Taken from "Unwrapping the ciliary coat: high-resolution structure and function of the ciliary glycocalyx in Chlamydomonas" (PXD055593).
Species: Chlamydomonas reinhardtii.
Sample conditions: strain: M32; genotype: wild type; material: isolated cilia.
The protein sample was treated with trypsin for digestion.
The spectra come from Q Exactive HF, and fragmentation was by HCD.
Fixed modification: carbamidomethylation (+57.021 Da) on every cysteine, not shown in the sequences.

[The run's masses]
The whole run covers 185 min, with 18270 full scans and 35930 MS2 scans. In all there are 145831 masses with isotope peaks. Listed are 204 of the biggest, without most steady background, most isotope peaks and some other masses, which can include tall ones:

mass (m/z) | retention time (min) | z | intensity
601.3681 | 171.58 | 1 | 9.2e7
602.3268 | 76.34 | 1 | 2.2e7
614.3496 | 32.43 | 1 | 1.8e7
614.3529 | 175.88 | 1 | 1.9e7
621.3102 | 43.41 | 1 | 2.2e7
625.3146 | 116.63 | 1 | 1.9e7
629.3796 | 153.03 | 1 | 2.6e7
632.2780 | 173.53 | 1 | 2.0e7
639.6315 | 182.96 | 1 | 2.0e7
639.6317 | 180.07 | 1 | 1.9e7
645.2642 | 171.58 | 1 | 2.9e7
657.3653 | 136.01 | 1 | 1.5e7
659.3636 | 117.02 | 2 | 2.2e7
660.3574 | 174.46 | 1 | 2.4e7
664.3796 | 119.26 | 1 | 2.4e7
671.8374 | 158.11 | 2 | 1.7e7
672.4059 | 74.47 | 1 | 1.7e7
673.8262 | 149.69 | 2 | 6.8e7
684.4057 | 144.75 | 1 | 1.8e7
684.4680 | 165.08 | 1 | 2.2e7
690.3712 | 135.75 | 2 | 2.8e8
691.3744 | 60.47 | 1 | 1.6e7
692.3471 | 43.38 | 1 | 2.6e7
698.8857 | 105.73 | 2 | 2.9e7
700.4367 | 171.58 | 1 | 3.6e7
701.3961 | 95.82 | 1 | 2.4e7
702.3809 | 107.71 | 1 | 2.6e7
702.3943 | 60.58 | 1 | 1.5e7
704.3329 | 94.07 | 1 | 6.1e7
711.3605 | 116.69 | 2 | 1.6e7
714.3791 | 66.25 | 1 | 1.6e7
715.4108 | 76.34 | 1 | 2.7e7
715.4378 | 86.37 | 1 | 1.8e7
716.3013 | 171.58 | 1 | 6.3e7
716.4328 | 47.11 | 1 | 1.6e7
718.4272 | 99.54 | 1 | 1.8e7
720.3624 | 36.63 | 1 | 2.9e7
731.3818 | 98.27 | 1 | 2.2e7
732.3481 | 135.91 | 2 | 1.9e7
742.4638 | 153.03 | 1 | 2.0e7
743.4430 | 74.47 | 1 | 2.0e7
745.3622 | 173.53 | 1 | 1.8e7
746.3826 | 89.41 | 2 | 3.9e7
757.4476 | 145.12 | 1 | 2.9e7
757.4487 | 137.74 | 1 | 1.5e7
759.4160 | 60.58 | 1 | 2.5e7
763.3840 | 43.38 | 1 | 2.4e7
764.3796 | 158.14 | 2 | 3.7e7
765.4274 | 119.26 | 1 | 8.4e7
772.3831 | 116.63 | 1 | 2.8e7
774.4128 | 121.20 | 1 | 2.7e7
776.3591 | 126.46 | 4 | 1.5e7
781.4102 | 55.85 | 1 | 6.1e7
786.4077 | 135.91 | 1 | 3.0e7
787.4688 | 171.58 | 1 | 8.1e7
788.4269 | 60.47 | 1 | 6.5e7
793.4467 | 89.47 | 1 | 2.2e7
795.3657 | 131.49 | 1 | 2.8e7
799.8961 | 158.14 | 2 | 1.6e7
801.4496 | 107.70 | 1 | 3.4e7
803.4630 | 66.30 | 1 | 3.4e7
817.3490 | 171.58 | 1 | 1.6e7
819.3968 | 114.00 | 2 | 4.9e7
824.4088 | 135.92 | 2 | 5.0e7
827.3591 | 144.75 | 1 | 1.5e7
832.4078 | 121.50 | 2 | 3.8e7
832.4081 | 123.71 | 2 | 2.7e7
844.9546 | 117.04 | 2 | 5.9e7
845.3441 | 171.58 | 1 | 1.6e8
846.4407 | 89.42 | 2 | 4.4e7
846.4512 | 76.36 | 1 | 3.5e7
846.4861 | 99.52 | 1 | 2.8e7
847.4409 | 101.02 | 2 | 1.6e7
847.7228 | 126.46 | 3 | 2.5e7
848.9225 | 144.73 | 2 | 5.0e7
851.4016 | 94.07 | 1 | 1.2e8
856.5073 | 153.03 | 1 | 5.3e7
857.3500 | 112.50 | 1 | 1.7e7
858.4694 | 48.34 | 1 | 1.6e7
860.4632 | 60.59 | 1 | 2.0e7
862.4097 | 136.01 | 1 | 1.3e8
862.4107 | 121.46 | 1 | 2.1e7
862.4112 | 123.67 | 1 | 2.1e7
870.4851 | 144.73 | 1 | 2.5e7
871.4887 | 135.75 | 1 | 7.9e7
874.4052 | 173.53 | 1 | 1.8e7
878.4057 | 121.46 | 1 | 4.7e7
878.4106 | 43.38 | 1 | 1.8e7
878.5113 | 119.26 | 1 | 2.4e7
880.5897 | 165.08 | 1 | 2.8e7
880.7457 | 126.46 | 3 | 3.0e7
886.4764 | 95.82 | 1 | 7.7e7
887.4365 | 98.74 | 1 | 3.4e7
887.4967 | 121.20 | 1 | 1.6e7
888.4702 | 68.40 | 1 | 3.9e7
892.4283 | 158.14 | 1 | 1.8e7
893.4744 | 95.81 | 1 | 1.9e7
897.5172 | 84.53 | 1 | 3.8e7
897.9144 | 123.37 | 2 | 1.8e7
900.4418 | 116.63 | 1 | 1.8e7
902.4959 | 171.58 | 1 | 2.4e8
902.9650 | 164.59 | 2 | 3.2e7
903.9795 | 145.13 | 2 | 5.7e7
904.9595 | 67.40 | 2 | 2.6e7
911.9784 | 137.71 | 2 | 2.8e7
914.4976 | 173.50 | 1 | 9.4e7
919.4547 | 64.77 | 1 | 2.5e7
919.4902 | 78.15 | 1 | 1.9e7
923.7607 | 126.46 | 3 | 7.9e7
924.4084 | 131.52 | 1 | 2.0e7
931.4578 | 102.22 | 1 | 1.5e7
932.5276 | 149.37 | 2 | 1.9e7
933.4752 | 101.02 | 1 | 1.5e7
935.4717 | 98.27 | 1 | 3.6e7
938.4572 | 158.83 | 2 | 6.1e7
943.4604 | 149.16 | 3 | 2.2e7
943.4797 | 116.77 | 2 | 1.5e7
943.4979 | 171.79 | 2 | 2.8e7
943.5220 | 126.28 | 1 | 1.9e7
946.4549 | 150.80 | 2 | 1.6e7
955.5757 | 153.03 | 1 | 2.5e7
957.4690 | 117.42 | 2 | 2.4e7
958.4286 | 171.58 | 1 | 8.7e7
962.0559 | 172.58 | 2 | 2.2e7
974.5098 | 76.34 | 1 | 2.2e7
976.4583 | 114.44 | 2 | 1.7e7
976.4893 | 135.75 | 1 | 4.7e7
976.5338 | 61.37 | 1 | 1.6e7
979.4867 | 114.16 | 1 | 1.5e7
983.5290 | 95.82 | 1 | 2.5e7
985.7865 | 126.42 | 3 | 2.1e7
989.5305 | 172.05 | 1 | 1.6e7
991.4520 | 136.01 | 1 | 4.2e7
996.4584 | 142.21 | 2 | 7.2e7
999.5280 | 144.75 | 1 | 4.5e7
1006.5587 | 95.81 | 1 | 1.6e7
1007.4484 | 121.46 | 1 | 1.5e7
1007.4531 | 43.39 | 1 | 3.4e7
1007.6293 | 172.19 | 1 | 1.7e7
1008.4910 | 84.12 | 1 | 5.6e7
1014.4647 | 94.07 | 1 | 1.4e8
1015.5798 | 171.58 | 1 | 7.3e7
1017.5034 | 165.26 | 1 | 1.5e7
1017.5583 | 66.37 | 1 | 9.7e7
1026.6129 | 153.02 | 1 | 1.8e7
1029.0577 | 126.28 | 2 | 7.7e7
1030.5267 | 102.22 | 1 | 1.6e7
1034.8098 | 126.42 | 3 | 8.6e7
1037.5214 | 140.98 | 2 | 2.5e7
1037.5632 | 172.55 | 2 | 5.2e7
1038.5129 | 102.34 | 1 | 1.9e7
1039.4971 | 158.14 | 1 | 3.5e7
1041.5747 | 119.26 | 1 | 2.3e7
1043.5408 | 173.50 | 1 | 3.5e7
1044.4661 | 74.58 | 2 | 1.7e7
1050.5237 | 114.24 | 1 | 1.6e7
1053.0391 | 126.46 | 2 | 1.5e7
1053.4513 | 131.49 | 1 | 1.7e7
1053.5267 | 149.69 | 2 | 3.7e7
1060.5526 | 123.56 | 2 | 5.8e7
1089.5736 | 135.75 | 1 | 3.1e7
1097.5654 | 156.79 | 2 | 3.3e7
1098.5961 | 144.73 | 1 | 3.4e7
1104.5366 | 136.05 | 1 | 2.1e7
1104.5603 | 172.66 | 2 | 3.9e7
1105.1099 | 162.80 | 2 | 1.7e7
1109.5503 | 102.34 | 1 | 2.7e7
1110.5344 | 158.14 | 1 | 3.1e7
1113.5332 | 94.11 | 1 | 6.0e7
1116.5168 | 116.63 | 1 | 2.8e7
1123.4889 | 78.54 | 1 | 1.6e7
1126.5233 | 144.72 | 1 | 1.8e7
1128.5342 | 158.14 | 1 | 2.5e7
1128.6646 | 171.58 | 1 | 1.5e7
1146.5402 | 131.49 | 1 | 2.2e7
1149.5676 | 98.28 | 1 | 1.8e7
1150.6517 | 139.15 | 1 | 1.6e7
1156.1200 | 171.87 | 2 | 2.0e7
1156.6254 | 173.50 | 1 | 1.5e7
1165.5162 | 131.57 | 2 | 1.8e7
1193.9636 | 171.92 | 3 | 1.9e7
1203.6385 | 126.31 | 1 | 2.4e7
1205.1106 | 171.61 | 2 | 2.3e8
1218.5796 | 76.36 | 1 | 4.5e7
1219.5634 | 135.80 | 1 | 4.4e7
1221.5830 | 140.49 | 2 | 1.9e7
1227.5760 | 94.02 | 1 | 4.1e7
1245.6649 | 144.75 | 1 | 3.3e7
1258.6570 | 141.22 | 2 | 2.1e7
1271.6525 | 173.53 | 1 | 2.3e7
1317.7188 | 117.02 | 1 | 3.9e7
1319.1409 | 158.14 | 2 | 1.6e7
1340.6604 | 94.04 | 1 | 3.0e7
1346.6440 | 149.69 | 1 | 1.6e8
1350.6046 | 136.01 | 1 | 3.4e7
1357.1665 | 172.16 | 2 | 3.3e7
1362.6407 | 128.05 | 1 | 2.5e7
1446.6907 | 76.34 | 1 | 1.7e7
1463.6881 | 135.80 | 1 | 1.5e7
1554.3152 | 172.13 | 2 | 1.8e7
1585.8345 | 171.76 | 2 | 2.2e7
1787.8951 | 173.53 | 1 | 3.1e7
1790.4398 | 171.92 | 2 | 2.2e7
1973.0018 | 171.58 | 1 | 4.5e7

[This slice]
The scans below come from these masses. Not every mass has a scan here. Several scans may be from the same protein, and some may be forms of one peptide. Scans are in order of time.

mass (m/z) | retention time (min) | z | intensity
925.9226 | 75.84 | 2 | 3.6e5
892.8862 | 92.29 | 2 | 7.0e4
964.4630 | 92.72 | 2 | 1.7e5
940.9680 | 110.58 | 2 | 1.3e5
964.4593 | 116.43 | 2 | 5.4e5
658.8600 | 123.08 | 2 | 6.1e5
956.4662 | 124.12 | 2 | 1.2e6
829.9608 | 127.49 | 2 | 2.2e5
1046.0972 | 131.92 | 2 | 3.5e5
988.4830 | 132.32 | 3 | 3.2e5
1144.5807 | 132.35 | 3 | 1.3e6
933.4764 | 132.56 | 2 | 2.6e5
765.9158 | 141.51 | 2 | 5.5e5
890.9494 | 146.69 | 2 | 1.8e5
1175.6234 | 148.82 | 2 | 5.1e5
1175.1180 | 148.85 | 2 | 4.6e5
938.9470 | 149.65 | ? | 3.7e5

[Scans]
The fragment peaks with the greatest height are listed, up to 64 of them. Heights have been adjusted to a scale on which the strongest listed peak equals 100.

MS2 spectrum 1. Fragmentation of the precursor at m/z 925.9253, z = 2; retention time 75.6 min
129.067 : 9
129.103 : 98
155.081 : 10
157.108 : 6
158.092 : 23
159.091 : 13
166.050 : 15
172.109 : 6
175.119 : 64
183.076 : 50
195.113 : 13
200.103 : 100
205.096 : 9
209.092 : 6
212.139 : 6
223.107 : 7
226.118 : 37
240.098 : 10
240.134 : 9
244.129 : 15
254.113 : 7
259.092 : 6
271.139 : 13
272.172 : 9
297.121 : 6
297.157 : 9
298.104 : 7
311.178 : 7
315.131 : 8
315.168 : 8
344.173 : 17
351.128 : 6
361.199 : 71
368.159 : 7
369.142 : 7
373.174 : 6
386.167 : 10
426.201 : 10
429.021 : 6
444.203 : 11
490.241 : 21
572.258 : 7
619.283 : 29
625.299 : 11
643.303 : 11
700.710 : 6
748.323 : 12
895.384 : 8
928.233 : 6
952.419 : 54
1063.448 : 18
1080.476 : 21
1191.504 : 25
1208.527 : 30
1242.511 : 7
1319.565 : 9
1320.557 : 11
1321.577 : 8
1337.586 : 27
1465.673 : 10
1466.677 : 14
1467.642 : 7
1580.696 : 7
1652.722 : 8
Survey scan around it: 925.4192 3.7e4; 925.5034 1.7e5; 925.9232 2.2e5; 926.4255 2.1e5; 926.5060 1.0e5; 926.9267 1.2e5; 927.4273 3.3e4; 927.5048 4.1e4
Assignments:
| m/z | ion |
|---|---|
| 157.108 | y1-H2O |
| 158.092 | y1-NH3 |
| 159.091 | imm. W |
| 172.109 | a2 |
| 175.119 | y1 |
| 183.076 | b2-NH3 |
| 200.103 | b2 |
| 205.096 | internal-GF |
| 244.129 | internal-DK |
| 254.113 | b3-NH3 |
| 259.092 | internal-EE |
| 271.139 | b3 |
| 315.131 | internal-QAD |
| 315.168 | internal-ADK |
| 344.173 | y2-NH3 |
| 361.199 | y2 |
| 368.159 | b4-H2O |
| 369.142 | b4-NH3 |
| 373.174 | internal-DKE |
| 386.167 | b4 |
| 490.241 | y3 |
| 619.283 | y4 |
| 625.299 | b6-H2O |
| 643.303 | b6 |
| 748.323 | y5 |
| 895.384 | y6 |
| 952.419 | y7 |
| 1063.448 | y8-NH3 |
| 1080.476 | y8 |
| 1191.504 | y9-NH3 |
| 1208.527 | y9 |
| 1319.565 | y10-H2O |
| 1320.557 | y10-NH3 |
| 1337.586 | y10 |
| 1465.673 | y11 |
| 1466.677 | y11 iso1 |
| 1580.696 | y12 |
Peptide call: AQADKEQQGFEEEWR (0.99)
Source protein: Outer dynein arm protein 1 (ODA1, A8JF70)

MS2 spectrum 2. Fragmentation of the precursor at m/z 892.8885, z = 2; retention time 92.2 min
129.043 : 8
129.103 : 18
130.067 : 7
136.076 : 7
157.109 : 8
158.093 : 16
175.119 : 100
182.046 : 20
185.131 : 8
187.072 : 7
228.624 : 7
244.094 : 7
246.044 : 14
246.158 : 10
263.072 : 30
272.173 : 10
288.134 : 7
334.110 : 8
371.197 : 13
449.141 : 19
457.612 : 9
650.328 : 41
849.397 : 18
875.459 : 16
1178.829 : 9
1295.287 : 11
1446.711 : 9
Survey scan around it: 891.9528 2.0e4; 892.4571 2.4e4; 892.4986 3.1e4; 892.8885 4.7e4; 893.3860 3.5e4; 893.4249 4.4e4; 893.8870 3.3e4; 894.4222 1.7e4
Assignments:
| m/z | ion |
|---|---|
| 157.109 | y1-H2O |
| 158.093 | y1-NH3 |
| 175.119 | y1 |
| 187.072 | internal-AD |
| 244.094 | internal-AN[Deamidated]G |
| 246.158 | y2 |
| 263.072 | b2 |
| 334.110 | b3 |
| 449.141 | b4 |
| 650.328 | y6 |
Peptide call: DM[Oxidation]ADMIQQAN[Deamidated]GAFEAR (0.70) or none of these (0.30)
Source protein: Outer dynein arm protein 1 (ODA1, A8JF70), if the peptide is right

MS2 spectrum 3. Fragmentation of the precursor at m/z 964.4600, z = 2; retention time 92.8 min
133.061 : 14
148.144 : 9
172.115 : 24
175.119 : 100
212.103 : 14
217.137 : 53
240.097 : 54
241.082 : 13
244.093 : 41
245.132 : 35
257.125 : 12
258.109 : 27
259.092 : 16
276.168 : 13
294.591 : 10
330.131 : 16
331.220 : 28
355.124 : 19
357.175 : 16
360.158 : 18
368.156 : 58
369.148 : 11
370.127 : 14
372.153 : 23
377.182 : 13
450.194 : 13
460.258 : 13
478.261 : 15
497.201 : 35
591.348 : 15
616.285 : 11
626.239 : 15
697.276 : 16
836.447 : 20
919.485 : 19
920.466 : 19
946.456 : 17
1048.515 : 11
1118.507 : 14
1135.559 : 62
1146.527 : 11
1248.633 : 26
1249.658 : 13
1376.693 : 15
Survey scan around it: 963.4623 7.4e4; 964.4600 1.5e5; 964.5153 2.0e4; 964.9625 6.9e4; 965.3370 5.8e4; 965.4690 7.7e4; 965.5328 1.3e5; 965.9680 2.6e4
Assignments:
| m/z | ion |
|---|---|
| 175.119 | y1 |
| 217.137 | a2 |
| 245.132 | b2 |
| 276.168 | y2 |
| 357.175 | internal-LDQ |
| 360.158 | b3 |
| 372.153 | internal-DQQ |
| 460.258 | y4-H2O |
| 478.261 | y4 |
| 591.348 | y5 |
| 836.447 | y8 |
| 919.485 | y9-CH4SO |
| 1135.559 | y11-CH4SO |
| 1376.693 | y13-CH4SO |
Peptide call: MLDQQLSEM[Oxidation]GSTLTTTR (0.99)
Source protein: Outer dynein arm protein 1 (ODA1, A8JF70)

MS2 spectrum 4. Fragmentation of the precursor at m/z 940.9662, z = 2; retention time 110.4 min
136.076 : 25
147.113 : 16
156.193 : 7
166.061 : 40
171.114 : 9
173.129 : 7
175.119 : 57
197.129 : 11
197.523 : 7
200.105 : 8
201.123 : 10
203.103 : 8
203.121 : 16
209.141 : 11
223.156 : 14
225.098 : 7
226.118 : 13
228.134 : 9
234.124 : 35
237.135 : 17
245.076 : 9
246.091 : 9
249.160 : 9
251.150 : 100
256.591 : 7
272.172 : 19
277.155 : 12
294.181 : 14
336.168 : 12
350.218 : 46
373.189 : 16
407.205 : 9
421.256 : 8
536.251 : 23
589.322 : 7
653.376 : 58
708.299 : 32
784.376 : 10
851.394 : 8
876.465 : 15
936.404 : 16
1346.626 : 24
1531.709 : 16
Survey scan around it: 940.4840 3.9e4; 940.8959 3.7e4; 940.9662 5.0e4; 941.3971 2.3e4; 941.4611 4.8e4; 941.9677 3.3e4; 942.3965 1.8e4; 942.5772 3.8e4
Assignments:
| m/z | ion |
|---|---|
| 171.114 | internal-VA |
| 175.119 | y1 |
| 197.129 | internal-PV |
| 209.141 | internal-HV-CO |
| 223.156 | a2 |
| 237.135 | internal-HV |
| 245.076 | internal-DE |
| 251.150 | b2 |
| 350.218 | b3 |
| 407.205 | y3 |
| 421.256 | b4 |
| 536.251 | y4 |
| 708.299 | y6 |
| 936.404 | y8 |
| 1346.626 | y12 |
| 1531.709 | y14 |
Peptide call: IHVANPVVDLDGDEMTR (0.99)
Source protein: Isocitrate dehydrogenase [NADP] (CHLRE_04g214500v5, A0A2K3DTT8)

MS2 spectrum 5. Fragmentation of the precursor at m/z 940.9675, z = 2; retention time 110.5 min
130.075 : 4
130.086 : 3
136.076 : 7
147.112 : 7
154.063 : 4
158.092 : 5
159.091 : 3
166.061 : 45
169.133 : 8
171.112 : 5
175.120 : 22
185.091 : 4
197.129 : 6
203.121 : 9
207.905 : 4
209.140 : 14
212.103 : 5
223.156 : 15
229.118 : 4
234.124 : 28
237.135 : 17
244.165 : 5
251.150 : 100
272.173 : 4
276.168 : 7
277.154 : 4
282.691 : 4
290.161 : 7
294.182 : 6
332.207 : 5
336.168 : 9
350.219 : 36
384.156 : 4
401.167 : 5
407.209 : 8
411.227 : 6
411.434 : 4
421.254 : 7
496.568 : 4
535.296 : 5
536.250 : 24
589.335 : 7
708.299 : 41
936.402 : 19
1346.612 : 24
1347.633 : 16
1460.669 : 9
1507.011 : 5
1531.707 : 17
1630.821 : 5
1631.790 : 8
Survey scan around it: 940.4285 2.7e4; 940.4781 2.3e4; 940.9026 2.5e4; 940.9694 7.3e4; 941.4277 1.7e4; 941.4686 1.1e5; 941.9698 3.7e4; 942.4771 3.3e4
Same precursor as scan 4 and at about the same time. The peaks in common include that scan's b4, y1, y3, y4, y6, y8, y12 and y14.
Assignments:
| m/z | ion |
|---|---|
| 158.092 | y1-NH3 |
| 169.133 | internal-PV-CO |
| 171.112 | internal-VA |
| 175.120 | y1 |
| 197.129 | internal-PV |
| 209.140 | internal-HV-CO |
| 212.103 | internal-NP |
| 223.156 | a2 |
| 229.118 | internal-DL |
| 237.135 | internal-HV |
| 251.150 | b2 |
| 276.168 | y2 |
| 332.207 | b3-H2O |
| 350.219 | b3 |
| 401.167 | internal-DLDG |
| 407.209 | y3 |
| 411.227 | internal-PVVD |
| 421.254 | b4 |
| 535.296 | b5 |
| 536.250 | y4 |
| 708.299 | y6 |
| 936.402 | y8 |
| 1346.612 | y12 |
| 1460.669 | y13 |
| 1531.707 | y14 |
Peptide call: IHVANPVVDLDGDEMTR (0.99)
Source protein: Isocitrate dehydrogenase [NADP] (CHLRE_04g214500v5, A0A2K3DTT8)

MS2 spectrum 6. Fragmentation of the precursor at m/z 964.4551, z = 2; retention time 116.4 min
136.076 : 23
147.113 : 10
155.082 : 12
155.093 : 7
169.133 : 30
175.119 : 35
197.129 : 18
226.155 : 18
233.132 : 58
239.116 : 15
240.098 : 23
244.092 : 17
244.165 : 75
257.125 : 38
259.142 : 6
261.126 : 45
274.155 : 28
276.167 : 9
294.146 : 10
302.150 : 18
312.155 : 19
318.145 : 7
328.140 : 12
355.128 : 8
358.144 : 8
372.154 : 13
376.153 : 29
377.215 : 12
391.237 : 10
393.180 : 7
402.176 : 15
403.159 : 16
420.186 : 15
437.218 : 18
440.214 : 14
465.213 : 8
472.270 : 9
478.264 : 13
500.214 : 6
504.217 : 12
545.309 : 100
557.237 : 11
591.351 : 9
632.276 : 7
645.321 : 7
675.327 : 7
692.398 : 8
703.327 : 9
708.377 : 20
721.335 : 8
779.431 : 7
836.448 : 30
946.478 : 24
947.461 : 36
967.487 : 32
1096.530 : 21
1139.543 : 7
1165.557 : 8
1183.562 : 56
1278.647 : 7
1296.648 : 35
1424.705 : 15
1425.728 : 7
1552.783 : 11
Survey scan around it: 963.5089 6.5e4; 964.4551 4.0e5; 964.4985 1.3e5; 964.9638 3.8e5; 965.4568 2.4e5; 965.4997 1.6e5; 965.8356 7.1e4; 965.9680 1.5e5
The same precursor as scan 3, but 24 min later. A modification may sit on another residue here, which would move the fragments between the two sites. Shared peaks include scan 3's y1, y2, y4, y5 and y8.
Assignments:
| m/z | ion |
|---|---|
| 175.119 | y1 |
| 197.129 | b2-CH4SO |
| 233.132 | a2 |
| 259.142 | y2-NH3 |
| 261.126 | b2 |
| 276.167 | y2 |
| 312.155 | b3-CH4SO |
| 358.144 | b3-H2O |
| 372.154 | internal-DQQ |
| 376.153 | b3 |
| 377.215 | y3 |
| 440.214 | b4-CH4SO |
| 478.264 | y4 |
| 504.217 | b4 |
| 591.351 | y5 |
| 632.276 | b5 |
| 692.398 | y6 |
| 779.431 | y7 |
| 836.448 | y8 |
| 967.487 | y9 |
| 1096.530 | y10 |
| 1165.557 | y11-H2O |
| 1183.562 | y11 |
| 1278.647 | y12-H2O |
| 1296.648 | y12 |
| 1424.705 | y13 |
| 1552.783 | y14 |
Peptide call: M[Oxidation]LDQQLSEMGSTLTTTR (0.90)
Source protein: Outer dynein arm protein 1 (ODA1, A8JF70)

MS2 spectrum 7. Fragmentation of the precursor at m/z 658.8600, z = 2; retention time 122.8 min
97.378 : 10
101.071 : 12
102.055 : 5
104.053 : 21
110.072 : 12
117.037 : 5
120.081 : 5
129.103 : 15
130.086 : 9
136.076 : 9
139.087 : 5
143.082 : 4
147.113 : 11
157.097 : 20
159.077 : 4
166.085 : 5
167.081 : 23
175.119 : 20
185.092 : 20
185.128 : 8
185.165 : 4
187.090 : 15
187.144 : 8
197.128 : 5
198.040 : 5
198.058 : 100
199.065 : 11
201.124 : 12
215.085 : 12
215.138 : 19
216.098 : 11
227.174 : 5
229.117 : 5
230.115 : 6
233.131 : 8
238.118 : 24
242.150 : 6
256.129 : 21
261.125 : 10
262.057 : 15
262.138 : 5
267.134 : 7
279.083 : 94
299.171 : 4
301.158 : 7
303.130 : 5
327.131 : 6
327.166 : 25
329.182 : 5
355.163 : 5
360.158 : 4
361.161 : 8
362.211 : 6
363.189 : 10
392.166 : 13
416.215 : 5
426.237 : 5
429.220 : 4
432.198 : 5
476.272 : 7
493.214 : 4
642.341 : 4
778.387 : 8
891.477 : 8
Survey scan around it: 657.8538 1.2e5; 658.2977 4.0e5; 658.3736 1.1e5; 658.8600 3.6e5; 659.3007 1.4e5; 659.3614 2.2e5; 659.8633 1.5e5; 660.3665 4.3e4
Assignments:
| m/z | ion |
|---|---|
| 101.071 | imm. Q |
| 129.103 | y1-H2O |
| 130.086 | y1-NH3 |
| 147.113 | y1 |
| 157.097 | a2 |
| 167.081 | b2-H2O |
| 185.092 | b2 |
| 230.115 | internal-SAA |
| 238.118 | b3-H2O |
| 242.150 | internal-AAV |
| 256.129 | b3 |
| 262.138 | y2 |
| 299.171 | a4 |
| 303.130 | internal-SSQ |
| 327.166 | b4 |
| 329.182 | internal-SQL |
| 363.189 | y3 |
| 416.215 | internal-LSSQ |
| 426.237 | b5 |
| 476.272 | y4 |
| 778.387 | y7 |
| 891.477 | y8 |
Peptide call: PSAAVLSSQLTDK (0.99)
Source protein: FAS1 domain-containing protein (CHLRE_12g492600v5, A8JDR9)

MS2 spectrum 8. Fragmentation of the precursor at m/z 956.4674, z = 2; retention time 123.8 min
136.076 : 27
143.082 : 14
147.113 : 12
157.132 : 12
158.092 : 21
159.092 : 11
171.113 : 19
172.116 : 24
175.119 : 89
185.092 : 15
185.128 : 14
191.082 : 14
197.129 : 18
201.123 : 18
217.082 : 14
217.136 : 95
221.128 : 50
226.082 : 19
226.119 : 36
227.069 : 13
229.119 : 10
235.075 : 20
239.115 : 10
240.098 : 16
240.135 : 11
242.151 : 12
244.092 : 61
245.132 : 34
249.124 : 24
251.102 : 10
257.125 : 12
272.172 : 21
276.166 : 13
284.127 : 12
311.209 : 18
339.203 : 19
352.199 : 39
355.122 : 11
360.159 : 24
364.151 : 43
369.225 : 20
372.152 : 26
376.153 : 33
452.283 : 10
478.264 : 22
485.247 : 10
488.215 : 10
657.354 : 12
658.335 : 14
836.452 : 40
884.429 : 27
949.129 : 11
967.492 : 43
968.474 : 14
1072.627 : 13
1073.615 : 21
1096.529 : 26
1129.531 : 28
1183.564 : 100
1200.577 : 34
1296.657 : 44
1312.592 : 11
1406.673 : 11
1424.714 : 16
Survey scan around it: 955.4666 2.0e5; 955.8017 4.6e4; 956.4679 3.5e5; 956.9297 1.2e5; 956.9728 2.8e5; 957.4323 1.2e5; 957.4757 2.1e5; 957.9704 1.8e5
Against scan 6, the neutral mass is about 15.98 Da lighter. The peaks in common include scan 6's y2, y4, y8, y9, y10, y11, y12 and y13.
Assignments:
| m/z | ion |
|---|---|
| 158.092 | y1-NH3 |
| 175.119 | y1 |
| 217.136 | a2 |
| 245.132 | b2 |
| 276.166 | y2 |
| 360.159 | b3 |
| 372.152 | internal-DQQ |
| 478.264 | y4 |
| 488.215 | b4 |
| 836.452 | y8 |
| 967.492 | y9 |
| 1096.529 | y10 |
| 1183.564 | y11 |
| 1296.657 | y12 |
| 1406.673 | y13-H2O |
| 1424.714 | y13 |
Peptide call: MLDQQLSEMGSTLTTTR (0.99)
Source protein: Outer dynein arm protein 1 (ODA1, A8JF70)

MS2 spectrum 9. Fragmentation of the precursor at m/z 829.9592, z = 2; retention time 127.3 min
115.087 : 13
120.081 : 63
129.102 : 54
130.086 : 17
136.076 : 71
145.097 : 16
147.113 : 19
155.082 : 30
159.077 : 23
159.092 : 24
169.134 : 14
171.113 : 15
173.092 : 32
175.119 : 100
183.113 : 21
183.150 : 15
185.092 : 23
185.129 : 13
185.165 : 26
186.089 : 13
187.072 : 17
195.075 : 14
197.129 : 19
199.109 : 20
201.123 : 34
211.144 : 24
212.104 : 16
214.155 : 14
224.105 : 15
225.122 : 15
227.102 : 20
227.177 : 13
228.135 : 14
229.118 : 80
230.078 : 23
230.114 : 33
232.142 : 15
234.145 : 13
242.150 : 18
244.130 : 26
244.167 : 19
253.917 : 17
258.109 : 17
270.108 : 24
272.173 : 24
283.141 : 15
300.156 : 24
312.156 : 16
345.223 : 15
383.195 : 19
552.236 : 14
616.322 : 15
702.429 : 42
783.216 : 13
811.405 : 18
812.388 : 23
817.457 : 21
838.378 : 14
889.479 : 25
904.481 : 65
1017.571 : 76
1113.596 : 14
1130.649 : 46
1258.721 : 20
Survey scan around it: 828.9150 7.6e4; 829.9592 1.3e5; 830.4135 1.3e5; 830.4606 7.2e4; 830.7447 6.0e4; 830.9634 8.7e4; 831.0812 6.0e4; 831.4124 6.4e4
Assignments:
| m/z | ion |
|---|---|
| 129.102 | y1-H2O |
| 130.086 | y1-NH3 |
| 147.113 | y1 |
| 201.123 | a2 |
| 229.118 | b2 |
| 300.156 | b3 |
| 383.195 | b4-H2O |
| 702.429 | y6 |
| 817.457 | y7 |
| 904.481 | y8 |
| 1017.571 | y9 |
| 1130.649 | y10 |
| 1258.721 | y11 |
Peptide call: LDATQLLSDTANLRK (0.99)
Source protein: FAS1 domain-containing protein (CHLRE_12g492600v5, A8JDR9)

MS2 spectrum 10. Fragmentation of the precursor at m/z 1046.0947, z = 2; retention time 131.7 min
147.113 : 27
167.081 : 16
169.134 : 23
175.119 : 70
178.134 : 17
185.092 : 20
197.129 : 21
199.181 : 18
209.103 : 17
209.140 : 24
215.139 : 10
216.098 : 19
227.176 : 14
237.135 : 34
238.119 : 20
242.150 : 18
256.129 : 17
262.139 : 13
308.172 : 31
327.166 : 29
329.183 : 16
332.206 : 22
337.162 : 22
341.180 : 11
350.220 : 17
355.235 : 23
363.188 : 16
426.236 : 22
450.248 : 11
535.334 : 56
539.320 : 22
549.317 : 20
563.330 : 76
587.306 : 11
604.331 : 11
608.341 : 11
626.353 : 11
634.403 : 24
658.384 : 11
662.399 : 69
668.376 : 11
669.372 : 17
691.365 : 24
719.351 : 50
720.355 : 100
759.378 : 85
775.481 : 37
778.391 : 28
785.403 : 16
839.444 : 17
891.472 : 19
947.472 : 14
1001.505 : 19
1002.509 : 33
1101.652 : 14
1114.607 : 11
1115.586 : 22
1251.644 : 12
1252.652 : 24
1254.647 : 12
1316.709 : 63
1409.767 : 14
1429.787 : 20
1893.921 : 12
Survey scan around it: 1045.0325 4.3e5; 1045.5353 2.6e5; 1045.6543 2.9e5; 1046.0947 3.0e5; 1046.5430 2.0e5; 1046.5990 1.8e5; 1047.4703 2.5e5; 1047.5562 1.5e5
Compared with scan 7, this peptide measures about 774.47 Da heavier. The peaks in common include that scan's y1, y2, y3, y7 and y8. Shifted by that mass: scan 7's b4 to 1101.652 (b11 here).
Assignments:
| m/z | ion |
|---|---|
| 147.113 | y1 |
| 199.181 | a2 |
| 227.176 | b2 |
| 238.119 | internal-PSA-H2O |
| 242.150 | internal-AAV |
| 256.129 | internal-PSA |
| 262.139 | y2 |
| 308.172 | internal-AHV |
| 327.166 | internal-PSAA |
| 329.183 | internal-SQL |
| 337.162 | internal-QAH |
| 350.220 | internal-HVI |
| 355.235 | b3 |
| 363.188 | y3 |
| 426.236 | internal-PSAAV |
| 450.248 | internal-LQAH |
| 535.334 | a5 |
| 539.320 | internal-PSAAVL |
| 563.330 | b5 |
| 587.306 | y5-NH3 |
| 604.331 | y5 |
| 634.403 | a6 |
| 662.399 | b6 |
| 691.365 | y6 |
| 775.481 | b7 |
| 778.391 | y7 |
| 891.472 | y8 |
| 1101.652 | b11 |
| 1114.607 | y11-H2O |
| 1115.586 | y11-NH3 |
| 1316.709 | y13 |
| 1429.787 | y14 |
Peptide call: ILQAHVIPSAAVLSSQLTDK (0.99)
Source protein: FAS1 domain-containing protein (CHLRE_12g492600v5, A8JDR9)

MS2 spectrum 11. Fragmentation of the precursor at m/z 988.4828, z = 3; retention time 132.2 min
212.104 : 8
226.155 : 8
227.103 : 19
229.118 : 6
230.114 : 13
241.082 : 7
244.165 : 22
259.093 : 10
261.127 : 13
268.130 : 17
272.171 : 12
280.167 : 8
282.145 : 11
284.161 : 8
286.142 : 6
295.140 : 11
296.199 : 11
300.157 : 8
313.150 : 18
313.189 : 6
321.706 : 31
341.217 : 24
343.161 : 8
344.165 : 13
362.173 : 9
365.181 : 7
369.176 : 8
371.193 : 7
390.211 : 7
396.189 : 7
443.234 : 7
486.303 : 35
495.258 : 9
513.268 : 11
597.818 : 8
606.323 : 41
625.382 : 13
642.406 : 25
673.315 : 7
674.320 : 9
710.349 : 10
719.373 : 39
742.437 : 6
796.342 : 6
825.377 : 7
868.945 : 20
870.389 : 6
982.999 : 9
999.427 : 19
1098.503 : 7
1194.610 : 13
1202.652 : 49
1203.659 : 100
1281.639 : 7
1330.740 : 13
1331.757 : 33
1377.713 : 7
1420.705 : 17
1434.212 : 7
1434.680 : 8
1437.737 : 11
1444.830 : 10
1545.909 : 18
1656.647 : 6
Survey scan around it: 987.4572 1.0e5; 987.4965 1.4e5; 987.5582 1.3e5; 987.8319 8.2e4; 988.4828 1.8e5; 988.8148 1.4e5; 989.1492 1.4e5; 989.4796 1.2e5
Assignments:
| m/z | ion |
|---|---|
| 268.130 | internal-PST-H2O |
| 282.145 | b3 |
| 286.142 | internal-PST |
| 300.157 | internal-EGL |
| 313.189 | y5-NH3++ |
| 321.706 | y5++ |
| 365.181 | b4-H2O |
| 486.303 | y4 |
| 606.323 | y10++ |
| 625.382 | y5-NH3 |
| 642.406 | y5 |
| 719.373 | y12++ |
| 868.945 | y15++ |
| 870.389 | b8 |
| 982.999 | y17++ |
| 999.427 | b9 |
| 1098.503 | b10 |
| 1194.610 | y10-NH3 |
| 1420.705 | y12-NH3 |
| 1437.737 | y12 |
Peptide call: PPSTTQEEEVEGLEPEPVEEDRPLTR (0.90)
Source protein: Outer dynein arm protein 1 (ODA1, A8JF70)

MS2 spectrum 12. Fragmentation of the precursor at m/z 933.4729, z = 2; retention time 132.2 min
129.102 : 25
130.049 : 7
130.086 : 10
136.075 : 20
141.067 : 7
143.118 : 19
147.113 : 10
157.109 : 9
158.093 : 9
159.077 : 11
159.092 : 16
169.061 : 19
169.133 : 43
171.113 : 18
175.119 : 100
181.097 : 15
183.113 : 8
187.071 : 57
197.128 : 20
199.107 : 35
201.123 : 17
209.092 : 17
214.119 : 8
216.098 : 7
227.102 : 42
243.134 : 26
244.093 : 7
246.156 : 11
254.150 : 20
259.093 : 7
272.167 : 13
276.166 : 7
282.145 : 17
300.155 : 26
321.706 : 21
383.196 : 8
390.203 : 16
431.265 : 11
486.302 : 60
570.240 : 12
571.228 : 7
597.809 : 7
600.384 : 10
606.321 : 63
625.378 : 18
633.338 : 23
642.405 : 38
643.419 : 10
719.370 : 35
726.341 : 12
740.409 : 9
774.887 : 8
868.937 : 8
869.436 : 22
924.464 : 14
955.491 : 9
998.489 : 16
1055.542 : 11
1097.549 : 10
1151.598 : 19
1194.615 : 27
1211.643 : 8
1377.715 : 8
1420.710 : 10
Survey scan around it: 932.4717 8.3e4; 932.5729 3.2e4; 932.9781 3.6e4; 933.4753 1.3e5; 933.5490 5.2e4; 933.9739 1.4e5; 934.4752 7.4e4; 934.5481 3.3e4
Compared with scan 11, this peptide measures about 1097.50 Da lighter. Shared peaks include scan 11's y4, y5, y10++, y12++ and y15++.
Assignments:
| m/z | ion |
|---|---|
| 143.118 | internal-GL-CO |
| 157.109 | y1-H2O |
| 158.093 | y1-NH3 |
| 159.077 | a2 |
| 169.061 | b2-H2O |
| 169.133 | internal-PV-CO |
| 171.113 | internal-GL |
| 175.119 | y1 |
| 187.071 | b2 |
| 197.128 | internal-PV |
| 199.107 | internal-EP-CO |
| 209.092 | internal-EP-H2O |
| 227.102 | internal-EP |
| 243.134 | internal-LE |
| 259.093 | internal-EE |
| 276.166 | y2 |
| 282.145 | b3-H2O |
| 300.155 | b3 |
| 486.302 | y4 |
| 570.240 | internal-PVEED |
| 597.809 | y10-NH3++ |
| 606.321 | y10++ |
| 625.378 | y5-NH3 |
| 642.405 | y5 |
| 719.370 | y12++ |
| 726.341 | internal-PVEEDR |
| 740.409 | y6-NH3 |
| 774.887 | y13-H2O++ |
| 868.937 | y15++ |
| 924.464 | parent-H2O++ |
| 998.489 | y8-NH3 |
| 1097.549 | y9-NH3 |
| 1194.615 | y10-NH3 |
| 1211.643 | y10 |
| 1420.710 | y12-NH3 |
Peptide call: EGLEPEPVEEDRPLTR (0.99)
Source protein: Outer dynein arm protein 1 (ODA1, A8JF70)

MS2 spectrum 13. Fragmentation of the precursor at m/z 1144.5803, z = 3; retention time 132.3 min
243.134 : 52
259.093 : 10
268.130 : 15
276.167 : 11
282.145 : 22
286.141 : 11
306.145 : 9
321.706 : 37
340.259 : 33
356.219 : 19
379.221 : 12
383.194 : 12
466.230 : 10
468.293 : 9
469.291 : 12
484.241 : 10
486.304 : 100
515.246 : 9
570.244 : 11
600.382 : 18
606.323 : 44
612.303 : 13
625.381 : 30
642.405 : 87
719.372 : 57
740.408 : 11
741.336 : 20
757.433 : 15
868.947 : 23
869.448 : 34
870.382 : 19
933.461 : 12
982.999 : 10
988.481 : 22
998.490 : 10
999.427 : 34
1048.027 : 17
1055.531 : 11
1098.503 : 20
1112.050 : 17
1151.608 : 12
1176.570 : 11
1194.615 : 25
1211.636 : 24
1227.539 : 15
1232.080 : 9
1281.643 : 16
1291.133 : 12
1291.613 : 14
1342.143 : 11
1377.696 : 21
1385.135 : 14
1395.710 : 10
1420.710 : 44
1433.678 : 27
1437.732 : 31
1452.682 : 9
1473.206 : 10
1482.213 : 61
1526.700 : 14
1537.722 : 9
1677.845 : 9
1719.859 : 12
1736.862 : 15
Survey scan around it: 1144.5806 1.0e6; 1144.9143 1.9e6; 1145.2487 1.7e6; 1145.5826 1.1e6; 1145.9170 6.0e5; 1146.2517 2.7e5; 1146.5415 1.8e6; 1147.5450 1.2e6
Compared with scan 11, the neutral mass is about 468.29 Da heavier. Recurring here: scan 11's y4, y5, y5++, y10++, y12, y12++, y15++ and y17++.
Assignments:
| m/z | ion |
|---|---|
| 243.134 | internal-IE |
| 259.093 | internal-EE |
| 268.130 | internal-PST-H2O |
| 276.167 | y2 |
| 282.145 | internal-PPS |
| 286.141 | internal-PST |
| 321.706 | y5++ |
| 340.259 | b3 |
| 356.219 | internal-IIE |
| 379.221 | y6++ |
| 383.194 | internal-PPST |
| 468.293 | y4-H2O |
| 484.241 | internal-PPSTT |
| 486.304 | y4 |
| 515.246 | internal-PSTTQ |
| 570.244 | internal-PVEED |
| 606.323 | y10++ |
| 612.303 | internal-PPSTTQ |
| 625.381 | y5-NH3 |
| 642.405 | y5 |
| 719.372 | y12++ |
| 740.408 | y6-NH3 |
| 757.433 | y6 |
| 868.947 | y15++ |
| 869.448 | y7-NH3 |
| 933.461 | y16++ |
| 982.999 | y17++ |
| 998.490 | y8-NH3 |
| 1112.050 | y19++ |
| 1176.570 | y20++ |
| 1194.615 | y10-NH3 |
| 1211.636 | y10 |
| 1232.080 | y21-NH3++ |
| 1291.133 | y22++ |
| 1420.710 | y12-NH3 |
| 1433.678 | y25++ |
| 1437.732 | y12 |
| 1473.206 | y26-H2O++ |
| 1482.213 | y26++ |
| 1537.722 | y27-H2O++ |
| 1677.845 | b15-H2O |
| 1719.859 | y15-NH3 |
| 1736.862 | y15 |
Peptide call: IIIEPPSTTQEEEVEGLEPEPVEEDRPLTR (0.99)
Source protein: Outer dynein arm protein 1 (ODA1, A8JF70)

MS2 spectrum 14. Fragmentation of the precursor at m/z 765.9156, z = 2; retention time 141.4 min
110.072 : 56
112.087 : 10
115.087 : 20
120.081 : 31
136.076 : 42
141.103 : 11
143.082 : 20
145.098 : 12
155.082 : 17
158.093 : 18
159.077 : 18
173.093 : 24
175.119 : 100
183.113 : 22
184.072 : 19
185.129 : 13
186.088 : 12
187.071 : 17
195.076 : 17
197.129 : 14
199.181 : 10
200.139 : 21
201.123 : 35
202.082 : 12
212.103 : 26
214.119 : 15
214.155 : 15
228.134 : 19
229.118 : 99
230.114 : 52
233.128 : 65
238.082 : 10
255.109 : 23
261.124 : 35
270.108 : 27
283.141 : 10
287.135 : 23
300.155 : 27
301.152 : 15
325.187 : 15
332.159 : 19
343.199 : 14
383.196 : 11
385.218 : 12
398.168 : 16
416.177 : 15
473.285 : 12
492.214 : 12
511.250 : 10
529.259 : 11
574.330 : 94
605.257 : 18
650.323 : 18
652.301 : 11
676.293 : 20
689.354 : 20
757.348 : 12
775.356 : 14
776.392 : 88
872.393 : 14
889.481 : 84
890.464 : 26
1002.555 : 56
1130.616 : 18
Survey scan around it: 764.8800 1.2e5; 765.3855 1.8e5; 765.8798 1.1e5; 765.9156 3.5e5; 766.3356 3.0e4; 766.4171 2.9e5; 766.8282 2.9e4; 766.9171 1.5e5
Against scan 9, this peptide measures about 128.09 Da lighter. Recurring here: that scan's b2 and b3. Shifted by that mass: scan 9's y6 to 574.330 (y5 here), y7 to 689.354 (y6 here), y8 to 776.392 (y7 here), y9 to 889.481 (y8 here), y10 to 1002.555 (y9 here).
Assignments:
| m/z | ion |
|---|---|
| 112.087 | imm. R-NH3 |
| 145.098 | internal-AT-CO |
| 155.082 | internal-AT-H2O |
| 158.093 | y1-NH3 |
| 159.077 | internal-DA-CO |
| 173.093 | internal-AT |
| 175.119 | y1 |
| 186.088 | internal-AN |
| 187.071 | internal-DA |
| 200.139 | internal-NL-CO |
| 201.123 | a2 |
| 212.103 | internal-TQ-H2O |
| 228.134 | internal-NL |
| 229.118 | b2 |
| 230.114 | internal-TQ |
| 283.141 | internal-ATQ-H2O |
| 287.135 | internal-TAN |
| 300.155 | b3 |
| 301.152 | internal-ATQ |
| 325.187 | internal-TQL-H2O |
| 343.199 | internal-TQL |
| 383.196 | b4-H2O |
| 385.218 | y3-NH3 |
| 416.177 | internal-DATQ |
| 473.285 | y4 |
| 511.250 | b5-H2O |
| 529.259 | b5 |
| 574.330 | y5 |
| 689.354 | y6 |
| 776.392 | y7 |
| 889.481 | y8 |
| 1002.555 | y9 |
| 1130.616 | y10 |
Peptide call: LDATQLLSDTANLR (0.99)
Source protein: FAS1 domain-containing protein (CHLRE_12g492600v5, A8JDR9)

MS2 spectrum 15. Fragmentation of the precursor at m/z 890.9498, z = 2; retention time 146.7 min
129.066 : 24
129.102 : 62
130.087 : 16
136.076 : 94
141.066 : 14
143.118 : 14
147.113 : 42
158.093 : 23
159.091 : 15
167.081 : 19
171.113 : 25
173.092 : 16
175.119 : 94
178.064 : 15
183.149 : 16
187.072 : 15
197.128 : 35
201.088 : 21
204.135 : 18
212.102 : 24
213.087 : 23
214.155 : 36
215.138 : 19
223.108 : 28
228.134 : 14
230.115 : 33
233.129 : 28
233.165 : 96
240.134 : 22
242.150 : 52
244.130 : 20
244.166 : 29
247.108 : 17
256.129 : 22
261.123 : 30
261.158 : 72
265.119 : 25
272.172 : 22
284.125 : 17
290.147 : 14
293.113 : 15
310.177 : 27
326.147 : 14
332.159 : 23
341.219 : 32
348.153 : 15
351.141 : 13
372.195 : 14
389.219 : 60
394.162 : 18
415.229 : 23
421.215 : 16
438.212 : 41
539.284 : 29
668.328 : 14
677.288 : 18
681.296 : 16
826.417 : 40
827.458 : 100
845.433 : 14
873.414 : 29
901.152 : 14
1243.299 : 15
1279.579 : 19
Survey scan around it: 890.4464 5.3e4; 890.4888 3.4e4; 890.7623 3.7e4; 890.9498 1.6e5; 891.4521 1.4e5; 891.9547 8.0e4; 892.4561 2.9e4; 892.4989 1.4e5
Assignments:
| m/z | ion |
|---|---|
| 129.102 | y1-H2O |
| 130.087 | y1-NH3 |
| 136.076 | imm. Y |
| 147.113 | y1 |
| 233.165 | a2 |
| 261.158 | b2 |
| 310.177 | y2 |
| 348.153 | internal-FAE |
| 372.195 | b3-NH3 |
| 389.219 | b3 |
| 394.162 | internal-ETY |
| 539.284 | y4 |
| 668.328 | y5 |
| 1279.579 | y10 |
Peptide call: FLQIFAETYETQYK (0.99)
Source protein: Isocitrate dehydrogenase [NADP] (CHLRE_04g214500v5, A0A2K3DTT8)

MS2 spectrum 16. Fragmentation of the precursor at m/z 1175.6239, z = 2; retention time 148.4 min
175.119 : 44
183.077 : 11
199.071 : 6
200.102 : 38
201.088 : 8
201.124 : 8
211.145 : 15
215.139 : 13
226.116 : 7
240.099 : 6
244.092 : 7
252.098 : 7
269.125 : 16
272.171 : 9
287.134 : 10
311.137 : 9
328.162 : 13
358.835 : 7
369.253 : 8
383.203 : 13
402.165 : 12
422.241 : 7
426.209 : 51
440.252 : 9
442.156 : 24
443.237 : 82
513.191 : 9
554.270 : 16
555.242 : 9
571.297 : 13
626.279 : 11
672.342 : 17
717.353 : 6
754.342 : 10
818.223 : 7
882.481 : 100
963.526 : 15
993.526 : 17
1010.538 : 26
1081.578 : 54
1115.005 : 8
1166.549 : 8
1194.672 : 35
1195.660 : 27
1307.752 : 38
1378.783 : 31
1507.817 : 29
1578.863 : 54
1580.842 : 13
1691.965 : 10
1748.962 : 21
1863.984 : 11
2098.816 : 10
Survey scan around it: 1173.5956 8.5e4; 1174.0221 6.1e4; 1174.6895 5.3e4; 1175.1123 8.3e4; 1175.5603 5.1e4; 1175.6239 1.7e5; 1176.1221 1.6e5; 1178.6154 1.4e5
Assignments:
| m/z | ion |
|---|---|
| 175.119 | y1 |
| 183.077 | b2-NH3 |
| 200.102 | b2 |
| 201.088 | internal-AE |
| 211.145 | internal-PL |
| 215.139 | internal-LT |
| 269.125 | internal-PGN |
| 287.134 | internal-QGT |
| 311.137 | b3-NH3 |
| 328.162 | b3 |
| 369.253 | internal-ALLA |
| 402.165 | internal-QGTD |
| 426.209 | y4-NH3 |
| 440.252 | internal-QPLT |
| 443.237 | y4 |
| 554.270 | y5-NH3 |
| 571.297 | y5 |
| 672.342 | y6 |
| 754.342 | b8-NH3 |
| 882.481 | y8 |
| 1010.538 | y9 |
| 1081.578 | y10 |
| 1194.672 | y11 |
| 1307.752 | y12 |
| 1378.783 | y13 |
| 1507.817 | y14 |
| 1578.863 | y15 |
| 1691.965 | y16 |
| 1748.962 | y17 |
| 1863.984 | y18 |
Peptide call: AQQGTDGLAEALLAQPLTQPGNR with an M+1 precursor (0.99)
Source protein: Outer dynein arm protein 1 (ODA1, A8JF70)

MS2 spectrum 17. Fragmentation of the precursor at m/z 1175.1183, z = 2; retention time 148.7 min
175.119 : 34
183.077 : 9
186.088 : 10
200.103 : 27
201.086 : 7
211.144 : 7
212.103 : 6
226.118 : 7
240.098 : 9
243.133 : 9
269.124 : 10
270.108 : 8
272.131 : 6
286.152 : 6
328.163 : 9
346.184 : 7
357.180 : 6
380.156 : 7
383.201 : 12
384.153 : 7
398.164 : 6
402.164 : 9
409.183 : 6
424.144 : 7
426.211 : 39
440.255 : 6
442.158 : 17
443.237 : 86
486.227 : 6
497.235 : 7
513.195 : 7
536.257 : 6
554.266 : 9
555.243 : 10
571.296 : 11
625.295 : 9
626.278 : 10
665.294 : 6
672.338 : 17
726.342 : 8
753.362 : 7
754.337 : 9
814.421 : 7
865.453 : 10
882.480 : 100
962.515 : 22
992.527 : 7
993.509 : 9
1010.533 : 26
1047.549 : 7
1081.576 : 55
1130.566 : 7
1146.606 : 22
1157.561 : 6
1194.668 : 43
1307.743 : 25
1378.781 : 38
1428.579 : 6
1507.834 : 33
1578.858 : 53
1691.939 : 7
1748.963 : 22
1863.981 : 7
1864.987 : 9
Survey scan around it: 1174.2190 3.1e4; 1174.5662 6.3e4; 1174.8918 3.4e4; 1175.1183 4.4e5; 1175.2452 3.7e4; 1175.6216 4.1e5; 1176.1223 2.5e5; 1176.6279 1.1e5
Assignments:
| m/z | ion |
|---|---|
| 175.119 | y1 |
| 183.077 | b2-NH3 |
| 186.088 | internal-QG |
| 200.103 | b2 |
| 201.086 | internal-AE |
| 211.144 | internal-PL |
| 226.118 | internal-QP |
| 269.124 | internal-PGN |
| 328.163 | b3 |
| 346.184 | y3 |
| 357.180 | internal-DGLA |
| 402.164 | internal-QGTD |
| 426.211 | y4-NH3 |
| 443.237 | y4 |
| 486.227 | b5 |
| 554.266 | y5-NH3 |
| 571.296 | y5 |
| 672.338 | y6 |
| 753.362 | b8-H2O |
| 754.337 | b8-NH3 |
| 865.453 | y8-NH3 |
| 882.480 | y8 |
| 992.527 | y9-H2O |
| 993.509 | y9-NH3 |
| 1010.533 | y9 |
| 1081.576 | y10 |
| 1194.668 | y11 |
| 1307.743 | y12 |
| 1378.781 | y13 |
| 1507.834 | y14 |
| 1578.858 | y15 |
| 1691.939 | y16 |
| 1748.963 | y17 |
| 1863.981 | y18 |
| 1864.987 | y18 iso1 |
Peptide call: AQQGTDGLAEALLAQPLTQPGNR (0.99)
Source protein: Outer dynein arm protein 1 (ODA1, A8JF70)

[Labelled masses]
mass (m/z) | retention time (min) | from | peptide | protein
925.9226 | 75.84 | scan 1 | AQADKEQQGFEEEWR | ODA1
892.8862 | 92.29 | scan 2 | DM[Oxidation]ADMIQQAN[Deamidated]GAFEAR (uncertain) | ODA1, if the peptide is right
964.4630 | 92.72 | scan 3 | MLDQQLSEM[Oxidation]GSTLTTTR | ODA1
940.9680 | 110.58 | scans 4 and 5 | IHVANPVVDLDGDEMTR | Isocitrate dehydrogenase [NADP] (A0A2K3DTT8)
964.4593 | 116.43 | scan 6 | M[Oxidation]LDQQLSEMGSTLTTTR | ODA1
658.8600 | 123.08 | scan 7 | PSAAVLSSQLTDK | FAS1 domain-containing protein (A8JDR9)
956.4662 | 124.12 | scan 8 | MLDQQLSEMGSTLTTTR | ODA1
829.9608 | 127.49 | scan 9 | LDATQLLSDTANLRK | FAS1 domain-containing protein (A8JDR9)
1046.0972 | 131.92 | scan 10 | ILQAHVIPSAAVLSSQLTDK | FAS1 domain-containing protein (A8JDR9)
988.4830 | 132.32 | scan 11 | PPSTTQEEEVEGLEPEPVEEDRPLTR | ODA1
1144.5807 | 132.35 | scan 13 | IIIEPPSTTQEEEVEGLEPEPVEEDRPLTR | ODA1
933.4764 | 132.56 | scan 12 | EGLEPEPVEEDRPLTR | ODA1
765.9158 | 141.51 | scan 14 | LDATQLLSDTANLR | FAS1 domain-containing protein (A8JDR9)
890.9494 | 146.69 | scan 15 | FLQIFAETYETQYK | Isocitrate dehydrogenase [NADP] (A0A2K3DTT8)
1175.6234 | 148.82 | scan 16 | AQQGTDGLAEALLAQPLTQPGNR with an M+1 precursor | ODA1
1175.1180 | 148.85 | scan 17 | AQQGTDGLAEALLAQPLTQPGNR | ODA1
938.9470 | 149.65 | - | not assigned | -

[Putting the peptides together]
- Scans 1, 3, 6, 8, 11, 12, 13, 16 and 17: 6 peptides of Outer dynein arm protein 1 (ODA1, A8JF70). These scans cover residues 96-112, 214-228 and 461-513 of its 552 residues. Scan 2 may belong here too.
- Scans 4, 5 and 15: 2 peptides of Isocitrate dehydrogenase [NADP] (CHLRE_04g214500v5, A0A2K3DTT8). These scans cover residues 35-51 and 253-266 of its 443 residues.
- Scans 7, 9, 10 and 14: 4 peptides of FAS1 domain-containing protein (CHLRE_12g492600v5, A8JDR9). These scans cover residues 377-411 of its 521 residues.